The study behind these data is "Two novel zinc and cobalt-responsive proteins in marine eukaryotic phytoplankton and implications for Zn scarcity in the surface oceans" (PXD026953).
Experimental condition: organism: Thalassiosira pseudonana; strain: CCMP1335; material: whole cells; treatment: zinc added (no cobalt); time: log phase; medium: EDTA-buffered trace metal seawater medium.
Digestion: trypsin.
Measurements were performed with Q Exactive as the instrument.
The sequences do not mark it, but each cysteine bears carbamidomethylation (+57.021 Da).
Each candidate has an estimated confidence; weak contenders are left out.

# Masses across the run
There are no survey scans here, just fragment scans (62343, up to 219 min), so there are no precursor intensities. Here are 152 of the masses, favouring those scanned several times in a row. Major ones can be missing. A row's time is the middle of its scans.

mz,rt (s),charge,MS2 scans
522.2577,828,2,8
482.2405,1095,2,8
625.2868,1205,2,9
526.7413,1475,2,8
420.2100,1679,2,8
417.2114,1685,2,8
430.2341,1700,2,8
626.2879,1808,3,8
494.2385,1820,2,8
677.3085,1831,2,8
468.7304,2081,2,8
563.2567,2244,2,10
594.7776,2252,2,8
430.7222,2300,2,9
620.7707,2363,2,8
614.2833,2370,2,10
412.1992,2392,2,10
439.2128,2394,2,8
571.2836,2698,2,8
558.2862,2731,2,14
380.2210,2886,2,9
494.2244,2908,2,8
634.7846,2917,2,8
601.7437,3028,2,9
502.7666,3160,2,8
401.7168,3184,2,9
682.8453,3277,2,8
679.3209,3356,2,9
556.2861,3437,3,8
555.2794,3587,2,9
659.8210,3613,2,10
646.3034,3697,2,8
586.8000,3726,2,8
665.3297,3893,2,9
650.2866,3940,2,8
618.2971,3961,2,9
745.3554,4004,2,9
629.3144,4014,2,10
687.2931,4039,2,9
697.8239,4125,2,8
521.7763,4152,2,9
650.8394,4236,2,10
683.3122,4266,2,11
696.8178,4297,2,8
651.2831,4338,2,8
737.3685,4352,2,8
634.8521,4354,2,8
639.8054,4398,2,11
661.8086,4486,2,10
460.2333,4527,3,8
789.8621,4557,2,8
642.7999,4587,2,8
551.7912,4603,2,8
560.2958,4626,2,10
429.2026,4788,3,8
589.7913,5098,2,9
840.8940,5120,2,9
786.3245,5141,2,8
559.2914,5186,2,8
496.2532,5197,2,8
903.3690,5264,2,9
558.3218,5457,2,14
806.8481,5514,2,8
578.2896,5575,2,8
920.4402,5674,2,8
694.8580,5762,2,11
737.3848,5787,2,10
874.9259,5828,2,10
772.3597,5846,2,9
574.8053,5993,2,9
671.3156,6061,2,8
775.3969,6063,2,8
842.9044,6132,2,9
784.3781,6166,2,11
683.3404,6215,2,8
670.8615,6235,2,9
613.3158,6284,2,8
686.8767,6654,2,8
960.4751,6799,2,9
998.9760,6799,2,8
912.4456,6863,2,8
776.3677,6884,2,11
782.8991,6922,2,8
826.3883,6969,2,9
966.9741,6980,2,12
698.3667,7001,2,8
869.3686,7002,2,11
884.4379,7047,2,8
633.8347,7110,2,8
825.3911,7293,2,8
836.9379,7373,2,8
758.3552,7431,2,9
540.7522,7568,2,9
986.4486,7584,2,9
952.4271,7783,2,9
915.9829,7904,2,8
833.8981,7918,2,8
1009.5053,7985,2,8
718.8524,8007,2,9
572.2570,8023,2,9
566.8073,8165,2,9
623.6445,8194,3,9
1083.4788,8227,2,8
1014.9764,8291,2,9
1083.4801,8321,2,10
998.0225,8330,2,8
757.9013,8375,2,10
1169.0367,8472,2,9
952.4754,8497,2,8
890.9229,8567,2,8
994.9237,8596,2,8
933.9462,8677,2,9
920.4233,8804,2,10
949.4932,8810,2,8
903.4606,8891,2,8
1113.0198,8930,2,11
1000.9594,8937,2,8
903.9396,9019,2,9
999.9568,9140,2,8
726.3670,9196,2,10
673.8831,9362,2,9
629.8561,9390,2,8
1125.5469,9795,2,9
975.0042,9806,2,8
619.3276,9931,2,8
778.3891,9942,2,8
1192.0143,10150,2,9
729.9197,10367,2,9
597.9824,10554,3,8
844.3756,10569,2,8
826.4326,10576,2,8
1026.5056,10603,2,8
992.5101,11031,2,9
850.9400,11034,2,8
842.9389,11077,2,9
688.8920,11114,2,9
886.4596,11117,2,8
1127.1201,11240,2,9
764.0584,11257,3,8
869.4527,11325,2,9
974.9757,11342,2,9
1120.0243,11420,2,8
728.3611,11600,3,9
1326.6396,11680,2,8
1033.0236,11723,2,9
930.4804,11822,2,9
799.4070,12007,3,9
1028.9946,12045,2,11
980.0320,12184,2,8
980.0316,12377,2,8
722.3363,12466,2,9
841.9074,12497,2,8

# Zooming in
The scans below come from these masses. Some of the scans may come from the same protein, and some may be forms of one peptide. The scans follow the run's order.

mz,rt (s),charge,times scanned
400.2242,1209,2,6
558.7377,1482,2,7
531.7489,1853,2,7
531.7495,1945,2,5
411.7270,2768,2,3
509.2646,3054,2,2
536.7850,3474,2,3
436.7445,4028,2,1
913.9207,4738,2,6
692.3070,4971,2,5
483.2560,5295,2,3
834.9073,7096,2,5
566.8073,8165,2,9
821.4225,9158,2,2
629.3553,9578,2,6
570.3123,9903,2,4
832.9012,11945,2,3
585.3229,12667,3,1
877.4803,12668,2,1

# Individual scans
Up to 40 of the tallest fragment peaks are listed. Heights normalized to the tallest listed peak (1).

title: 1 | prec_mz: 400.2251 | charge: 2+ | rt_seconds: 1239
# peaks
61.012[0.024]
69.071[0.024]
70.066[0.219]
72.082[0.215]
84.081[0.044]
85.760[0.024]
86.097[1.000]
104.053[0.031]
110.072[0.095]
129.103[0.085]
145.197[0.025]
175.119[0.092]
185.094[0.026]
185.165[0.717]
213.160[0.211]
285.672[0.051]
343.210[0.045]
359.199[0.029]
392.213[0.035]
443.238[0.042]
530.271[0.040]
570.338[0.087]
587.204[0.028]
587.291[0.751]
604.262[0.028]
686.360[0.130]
Suggested sequence: IVGSGPGGR 99%
Protein: Dihydrolipoamide acetyltransferase component of pyruvate dehydrogenase complex (LAT2, B8BUM6, Thalassiosira pseudonana)
Matched peaks:
70.066,imm. P
72.082,imm. V
86.097,imm. L/I
175.119,y1
185.165,a2
213.160,b2
443.238,y5
530.271,y6
587.291,y7
686.360,y8

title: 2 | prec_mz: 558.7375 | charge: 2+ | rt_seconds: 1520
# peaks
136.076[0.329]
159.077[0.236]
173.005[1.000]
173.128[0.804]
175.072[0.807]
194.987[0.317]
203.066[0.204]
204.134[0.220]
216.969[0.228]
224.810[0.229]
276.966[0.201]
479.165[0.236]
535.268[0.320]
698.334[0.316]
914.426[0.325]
Suggested sequence: DSSEYTTEGK 90%
Protein: phosphoglycerate dehydrogenase (THAPSDRAFT_268970, B8C3X1, Thalassiosira pseudonana)
Matched peaks:
136.076,imm. Y
175.072,a2
203.066,b2
204.134,y2
535.268,y5
698.334,y6

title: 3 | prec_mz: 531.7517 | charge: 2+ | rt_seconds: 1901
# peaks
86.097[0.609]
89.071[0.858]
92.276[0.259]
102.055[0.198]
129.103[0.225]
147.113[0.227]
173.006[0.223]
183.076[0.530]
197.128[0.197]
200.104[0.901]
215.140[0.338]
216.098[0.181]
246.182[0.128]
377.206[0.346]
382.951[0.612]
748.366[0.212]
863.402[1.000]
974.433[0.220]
Suggested sequence: AQDEELTEK 99%
Protein: Heat shock protein, HSP70, hsc70 (HSP70_3, B8C1V0, Thalassiosira pseudonana)
Matched peaks:
86.097,imm. L/I
102.055,imm. E
129.103,y1-H2O
147.113,y1
183.076,b2-NH3
197.128,internal-LT-H2O
200.104,b2
215.140,internal-LT
377.206,y3
748.366,y6
863.402,y7
974.433,y8-NH3

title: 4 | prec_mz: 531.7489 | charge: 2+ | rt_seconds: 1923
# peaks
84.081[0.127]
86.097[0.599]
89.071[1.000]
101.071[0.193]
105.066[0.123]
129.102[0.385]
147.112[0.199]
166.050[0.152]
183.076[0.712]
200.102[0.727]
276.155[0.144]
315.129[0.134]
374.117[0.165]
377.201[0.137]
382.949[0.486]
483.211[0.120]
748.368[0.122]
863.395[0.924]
Same precursor as scan 3 and at about the same time. Recurring here: that scan's b2, y1, y3, y6 and y7.
Suggested sequence: AQDEELTEK 99%
Protein: Heat shock protein, HSP70, hsc70 (HSP70_3, B8C1V0, Thalassiosira pseudonana)
Matched peaks:
84.081,imm. K-NH3
86.097,imm. L/I
101.071,imm. Q
129.102,y1-H2O
147.112,y1
183.076,b2-NH3
200.102,b2
276.155,y2
315.129,b3
374.117,internal-DEE
377.201,y3
748.368,y6
863.395,y7

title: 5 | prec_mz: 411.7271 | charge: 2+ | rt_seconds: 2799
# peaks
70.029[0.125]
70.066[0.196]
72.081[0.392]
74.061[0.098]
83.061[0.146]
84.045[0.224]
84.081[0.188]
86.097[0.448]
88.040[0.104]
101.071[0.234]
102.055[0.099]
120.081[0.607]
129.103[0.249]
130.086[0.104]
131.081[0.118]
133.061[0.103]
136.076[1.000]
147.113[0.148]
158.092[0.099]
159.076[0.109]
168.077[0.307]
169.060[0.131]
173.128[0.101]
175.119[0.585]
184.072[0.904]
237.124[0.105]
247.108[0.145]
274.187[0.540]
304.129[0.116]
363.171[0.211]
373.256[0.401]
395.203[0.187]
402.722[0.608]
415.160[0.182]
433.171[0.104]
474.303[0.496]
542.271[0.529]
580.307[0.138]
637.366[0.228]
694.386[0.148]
Suggested sequence: QGYTVVR 99%
Protein: Ribosomal protein L15 (RL15, B8BS57, Thalassiosira pseudonana)
Matched peaks:
72.081,imm. V
74.061,imm. T
84.045,imm. Q-NH3
101.071,a1
136.076,imm. Y
158.092,a2
168.077,b2-H2O
169.060,b2-NH3
175.119,y1
274.187,y2
373.256,y3
402.722,prec-H2O²⁺
433.171,b4-NH3
474.303,y4
637.366,y5
694.386,y6

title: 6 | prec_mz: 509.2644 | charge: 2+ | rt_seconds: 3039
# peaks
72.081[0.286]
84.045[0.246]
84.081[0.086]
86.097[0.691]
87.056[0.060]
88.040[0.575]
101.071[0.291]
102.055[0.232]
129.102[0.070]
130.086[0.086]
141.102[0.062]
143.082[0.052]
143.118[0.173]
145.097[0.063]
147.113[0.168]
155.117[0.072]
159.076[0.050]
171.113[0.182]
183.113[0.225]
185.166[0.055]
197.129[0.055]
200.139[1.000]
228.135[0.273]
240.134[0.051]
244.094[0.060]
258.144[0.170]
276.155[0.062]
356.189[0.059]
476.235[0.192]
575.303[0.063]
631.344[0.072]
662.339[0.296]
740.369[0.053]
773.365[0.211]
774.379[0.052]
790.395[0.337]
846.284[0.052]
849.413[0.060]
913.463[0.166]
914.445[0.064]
Suggested sequence: NLQSVAEEK 99%
Protein: Ribosomal protein L15 (RL15, B8BS57, Thalassiosira pseudonana)
Matched peaks:
72.081,imm. V
84.045,imm. E-H2O
84.081,imm. K-NH3
86.097,imm. L/I
87.056,a1
101.071,imm. Q
102.055,imm. E
129.102,y1-H2O
130.086,y1-NH3
143.118,internal-VA-CO
147.113,y1
171.113,internal-VA
200.139,a2
228.135,b2
258.144,y2-H2O
276.155,y2
356.189,b3
476.235,y4
575.303,y5
662.339,y6
773.365,y7-NH3
790.395,y7

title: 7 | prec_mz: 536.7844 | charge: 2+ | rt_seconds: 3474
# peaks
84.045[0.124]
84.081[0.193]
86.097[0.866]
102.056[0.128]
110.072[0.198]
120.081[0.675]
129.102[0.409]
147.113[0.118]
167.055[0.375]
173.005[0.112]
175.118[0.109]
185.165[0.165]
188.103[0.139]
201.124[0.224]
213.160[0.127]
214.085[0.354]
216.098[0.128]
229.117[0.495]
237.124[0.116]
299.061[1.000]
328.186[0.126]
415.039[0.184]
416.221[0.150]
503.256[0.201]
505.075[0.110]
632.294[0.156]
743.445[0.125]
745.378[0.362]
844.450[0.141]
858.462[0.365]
Suggested sequence: VEVIESPSGR 99%
Protein: Heat shock protein, HSP70, hsc70 (HSP70_3, B8C1V0, Thalassiosira pseudonana)
Matched peaks:
84.045,imm. E-H2O
86.097,imm. L/I
102.056,imm. E
175.118,y1
201.124,a2
229.117,b2
328.186,b3
416.221,y4
503.256,y5
632.294,y6
745.378,y7
844.450,y8

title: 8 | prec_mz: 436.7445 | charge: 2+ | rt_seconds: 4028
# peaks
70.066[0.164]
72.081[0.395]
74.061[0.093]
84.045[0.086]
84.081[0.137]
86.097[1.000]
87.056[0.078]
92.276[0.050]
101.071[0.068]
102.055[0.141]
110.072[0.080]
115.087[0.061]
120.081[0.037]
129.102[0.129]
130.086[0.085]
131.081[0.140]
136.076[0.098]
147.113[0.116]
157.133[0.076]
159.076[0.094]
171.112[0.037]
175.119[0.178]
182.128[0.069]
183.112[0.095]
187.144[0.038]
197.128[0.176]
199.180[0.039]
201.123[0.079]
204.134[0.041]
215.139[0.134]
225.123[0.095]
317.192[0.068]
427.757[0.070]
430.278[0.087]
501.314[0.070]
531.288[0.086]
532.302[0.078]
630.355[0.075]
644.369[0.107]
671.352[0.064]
Suggested sequence: unidentified

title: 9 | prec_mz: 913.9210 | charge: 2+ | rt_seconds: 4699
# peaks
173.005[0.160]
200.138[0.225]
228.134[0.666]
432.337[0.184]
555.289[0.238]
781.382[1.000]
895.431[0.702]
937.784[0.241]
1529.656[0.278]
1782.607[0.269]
Suggested sequence: NLATCSADVNPEPDAPR 90%
Protein: V-type h-atpase subunit (THAPSDRAFT_262564, B8C360, Thalassiosira pseudonana)
Matched peaks:
200.138,a2
228.134,b2
555.289,y5
781.382,y7
895.431,y8

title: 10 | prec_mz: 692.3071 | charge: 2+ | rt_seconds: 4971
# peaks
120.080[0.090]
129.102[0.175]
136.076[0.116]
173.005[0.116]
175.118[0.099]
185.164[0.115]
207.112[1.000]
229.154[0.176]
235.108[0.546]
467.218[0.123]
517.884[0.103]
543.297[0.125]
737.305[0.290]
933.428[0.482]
Suggested sequence: SFTDPVTAEECK 80%
Protein: Heat shock protein, HSP70, hsc70 (HSP70_3, B8C1V0, Thalassiosira pseudonana), if the peptide is right
Matched peaks:
120.080,imm. F
129.102,y1-H2O
207.112,a2
235.108,b2
467.218,y8²⁺
737.305,y6
933.428,y8

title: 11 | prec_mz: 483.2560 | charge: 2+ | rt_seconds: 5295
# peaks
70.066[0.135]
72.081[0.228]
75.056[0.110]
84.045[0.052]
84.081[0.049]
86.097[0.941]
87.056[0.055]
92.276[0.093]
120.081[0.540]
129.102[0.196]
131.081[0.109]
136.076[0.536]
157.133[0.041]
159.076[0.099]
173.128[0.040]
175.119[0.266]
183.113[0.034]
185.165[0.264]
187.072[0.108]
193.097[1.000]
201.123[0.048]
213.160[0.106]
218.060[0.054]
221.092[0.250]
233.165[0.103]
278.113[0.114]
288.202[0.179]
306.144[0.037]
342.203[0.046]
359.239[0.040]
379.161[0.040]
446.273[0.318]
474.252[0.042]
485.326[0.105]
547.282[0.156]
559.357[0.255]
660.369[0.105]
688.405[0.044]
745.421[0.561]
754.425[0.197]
Suggested sequence: GYGEISALR 99%
Protein: Dihydrolipoamide acetyltransferase component of pyruvate dehydrogenase complex (LAT2, B8BUM6, Thalassiosira pseudonana)
Matched peaks:
84.045,imm. E-H2O
86.097,imm. L/I
131.081,internal-SA-CO
136.076,imm. Y
159.076,internal-SA
173.128,internal-IS-CO
175.119,y1
183.113,internal-IS-H2O
187.072,internal-GE
193.097,a2
201.123,internal-IS
221.092,b2
278.113,b3
288.202,y2
359.239,y3
446.273,y4
474.252,prec-H2O²⁺
559.357,y5
688.405,y6
745.421,y7

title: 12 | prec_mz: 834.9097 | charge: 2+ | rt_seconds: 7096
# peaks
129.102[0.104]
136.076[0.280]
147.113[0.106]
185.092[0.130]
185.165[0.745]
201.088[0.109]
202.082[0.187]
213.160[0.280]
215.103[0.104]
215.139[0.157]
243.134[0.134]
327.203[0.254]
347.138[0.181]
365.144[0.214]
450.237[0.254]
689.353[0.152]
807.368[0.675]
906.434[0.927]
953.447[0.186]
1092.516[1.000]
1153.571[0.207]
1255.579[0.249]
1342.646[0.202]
Suggested sequence: VLNSYWVNQDATMK 99%
Protein: Ribosomal protein L15 (RL15, B8BS57, Thalassiosira pseudonana)
Matched peaks:
129.102,y1-H2O
136.076,imm. Y
147.113,y1
185.165,a2
202.082,internal-NS
213.160,b2
327.203,b3
347.138,internal-NSY-H2O
365.144,internal-NSY
450.237,y4
807.368,y7
906.434,y8
1092.516,y9
1255.579,y10

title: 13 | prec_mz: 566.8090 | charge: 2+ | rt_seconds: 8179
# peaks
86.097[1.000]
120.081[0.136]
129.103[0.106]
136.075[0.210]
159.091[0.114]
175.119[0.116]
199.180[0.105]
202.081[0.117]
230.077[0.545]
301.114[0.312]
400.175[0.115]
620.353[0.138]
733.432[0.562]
Suggested sequence: NDAVLLNFAR 99%
Protein: phosphoglycerate dehydrogenase (THAPSDRAFT_268970, B8C3X1, Thalassiosira pseudonana)
Matched peaks:
86.097,imm. L/I
120.081,imm. F
175.119,y1
202.081,a2
230.077,b2
301.114,b3
400.175,b4
620.353,y5
733.432,y6

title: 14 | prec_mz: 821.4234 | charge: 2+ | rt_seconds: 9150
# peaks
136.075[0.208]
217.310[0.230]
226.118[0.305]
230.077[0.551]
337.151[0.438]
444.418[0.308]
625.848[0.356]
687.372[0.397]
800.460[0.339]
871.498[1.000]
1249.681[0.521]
Suggested sequence: EPQACALALGVIENR at M+1 60%
Protein: Dihydrolipoamide acetyltransferase component of pyruvate dehydrogenase complex (LAT2, B8BUM6, Thalassiosira pseudonana), if the peptide is right
Matched peaks:
226.118,internal-PQ
337.151,b3-H2O
687.372,y6
800.460,y7
871.498,y8

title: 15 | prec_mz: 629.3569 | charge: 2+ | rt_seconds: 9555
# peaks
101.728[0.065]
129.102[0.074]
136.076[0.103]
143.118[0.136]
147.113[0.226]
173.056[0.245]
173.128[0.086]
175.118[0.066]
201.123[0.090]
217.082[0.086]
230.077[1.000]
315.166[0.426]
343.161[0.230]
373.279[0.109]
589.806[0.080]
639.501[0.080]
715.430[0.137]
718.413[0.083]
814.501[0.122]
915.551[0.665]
Suggested sequence: DGGITVNDLLLK 99%
Protein: Dihydrolipoamide acetyltransferase component of pyruvate dehydrogenase complex (LAT2, B8BUM6, Thalassiosira pseudonana)
Matched peaks:
129.102,y1-H2O
147.113,y1
173.056,b2
173.128,internal-TV-CO
201.123,internal-TV
230.077,b3
315.166,a4
343.161,b4
373.279,y3
715.430,y6
814.501,y7
915.551,y8

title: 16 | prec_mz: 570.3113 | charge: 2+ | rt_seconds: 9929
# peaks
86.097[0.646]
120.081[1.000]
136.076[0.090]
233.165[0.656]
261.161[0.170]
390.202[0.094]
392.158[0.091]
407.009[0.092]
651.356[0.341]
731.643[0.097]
Suggested sequence: FLEVPMYLK 90%
Protein: Chitin-binding type-1 domain-containing protein (THAPS_12594, B5YLV4, Thalassiosira pseudonana)
Matched peaks:
86.097,imm. L/I
120.081,imm. F
136.076,imm. Y
233.165,a2
261.161,b2
390.202,b3
651.356,y5

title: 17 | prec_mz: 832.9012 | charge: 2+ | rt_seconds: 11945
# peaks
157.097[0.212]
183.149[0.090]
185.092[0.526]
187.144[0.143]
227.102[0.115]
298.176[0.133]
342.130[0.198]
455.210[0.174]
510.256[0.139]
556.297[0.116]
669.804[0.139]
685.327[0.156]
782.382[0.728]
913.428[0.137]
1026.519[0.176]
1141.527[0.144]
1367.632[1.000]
Suggested sequence: SPLPEDLMPEFSFR 99%
Protein: Chitin-binding type-1 domain-containing protein (THAPS_12594, B5YLV4, Thalassiosira pseudonana)
Matched peaks:
157.097,a2
185.092,b2
227.102,internal-PE
298.176,b3
342.130,internal-PED
556.297,y4
685.327,y5
782.382,y6
913.428,y7
1026.519,y8
1141.527,y9
1367.632,y11

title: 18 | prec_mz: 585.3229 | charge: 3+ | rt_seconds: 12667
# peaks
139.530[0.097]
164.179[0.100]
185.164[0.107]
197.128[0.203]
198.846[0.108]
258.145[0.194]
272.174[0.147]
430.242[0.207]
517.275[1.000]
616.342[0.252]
Suggested sequence: DGLPVMALVELVSSAPR 90%
Protein: V-type h-atpase subunit (THAPSDRAFT_262564, B8C360, Thalassiosira pseudonana)
Matched peaks:
197.128,internal-PV
258.145,a3
272.174,y2
430.242,y4
517.275,y5
616.342,y6

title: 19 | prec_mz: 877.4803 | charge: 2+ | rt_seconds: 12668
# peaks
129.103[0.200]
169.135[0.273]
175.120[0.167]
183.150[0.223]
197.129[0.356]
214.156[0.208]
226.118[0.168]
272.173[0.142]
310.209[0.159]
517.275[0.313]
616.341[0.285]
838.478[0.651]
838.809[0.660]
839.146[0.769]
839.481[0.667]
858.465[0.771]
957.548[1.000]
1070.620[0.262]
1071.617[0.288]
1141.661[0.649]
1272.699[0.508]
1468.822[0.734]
The same neutral mass as scan 18, at another charge and at about the same time. Shared peaks include scan 18's y2, y5 and y6.
Suggested sequence: DGLPVMALVELVSSAPR 99%
Protein: V-type h-atpase subunit (THAPSDRAFT_262564, B8C360, Thalassiosira pseudonana)
Matched peaks:
169.135,internal-PV-CO
175.120,y1
197.129,internal-PV
272.173,y2
517.275,y5
616.341,y6
858.465,y8
957.548,y9
1070.620,y10
1071.617,y10 M+1
1141.661,y11
1272.699,y12
1468.822,y14

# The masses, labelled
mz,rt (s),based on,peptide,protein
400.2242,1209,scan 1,IVGSGPGGR,LAT2
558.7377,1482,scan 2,DSSEYTTEGK,phosphoglycerate dehydrogenase (B8C3X1)
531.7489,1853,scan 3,AQDEELTEK,"Heat shock protein, HSP70, hsc70 (B8C1V0)"
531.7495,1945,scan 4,AQDEELTEK,"Heat shock protein, HSP70, hsc70 (B8C1V0)"
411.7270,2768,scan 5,QGYTVVR,RL15
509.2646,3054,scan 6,NLQSVAEEK,RL15
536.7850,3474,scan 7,VEVIESPSGR,"Heat shock protein, HSP70, hsc70 (B8C1V0)"
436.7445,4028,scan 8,unknown,-
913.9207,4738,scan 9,NLATCSADVNPEPDAPR,V-type h-atpase subunit (B8C360)
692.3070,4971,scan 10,SFTDPVTAEECK (uncertain),"Heat shock protein, HSP70, hsc70 (B8C1V0), if the peptide is right"
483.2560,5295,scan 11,GYGEISALR,LAT2
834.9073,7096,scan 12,VLNSYWVNQDATMK,RL15
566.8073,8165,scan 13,NDAVLLNFAR,phosphoglycerate dehydrogenase (B8C3X1)
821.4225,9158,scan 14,EPQACALALGVIENR at M+1 (uncertain),"LAT2, if the peptide is right"
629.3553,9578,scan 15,DGGITVNDLLLK,LAT2
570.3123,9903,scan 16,FLEVPMYLK,Chitin-binding type-1 domain-containing protein (B5YLV4)
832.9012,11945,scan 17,SPLPEDLMPEFSFR,Chitin-binding type-1 domain-containing protein (B5YLV4)
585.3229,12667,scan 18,DGLPVMALVELVSSAPR,V-type h-atpase subunit (B8C360)
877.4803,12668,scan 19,DGLPVMALVELVSSAPR,V-type h-atpase subunit (B8C360)

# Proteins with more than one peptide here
- Scans 1, 11 and 15: 3 peptides of Dihydrolipoamide acetyltransferase component of pyruvate dehydrogenase complex (LAT2, B8BUM6, Thalassiosira pseudonana). These scans cover residues 203-220 and 326-337 of its 508 residues. Scan 14 may belong here too.
- Scans 2 and 13: 2 peptides of phosphoglycerate dehydrogenase (THAPSDRAFT_268970, B8C3X1, Thalassiosira pseudonana). These scans cover residues 54-63 and 288-297 of its 479 residues.
- Scans 3, 4 and 7: 2 peptides of Heat shock protein, HSP70, hsc70 (HSP70_3, B8C1V0, Thalassiosira pseudonana). These scans cover residues 28-37 and 551-559 of its 624 residues. Scan 10 may belong here too.
- Scans 5, 6 and 12: 3 peptides of Ribosomal protein L15 (RL15, B8BS57, Thalassiosira pseudonana). These scans cover residues 57-63, 97-105 and 115-128 of its 205 residues.
- Scans 9, 18 and 19: 2 peptides of V-type h-atpase subunit (THAPSDRAFT_262564, B8C360, Thalassiosira pseudonana). These scans cover residues 36-52 and 65-81 of its 249 residues.
- Scans 16 and 17: 2 peptides of Chitin-binding type-1 domain-containing protein (THAPS_12594, B5YLV4, Thalassiosira pseudonana). These scans cover residues 195-203 and 727-740 of its 862 residues.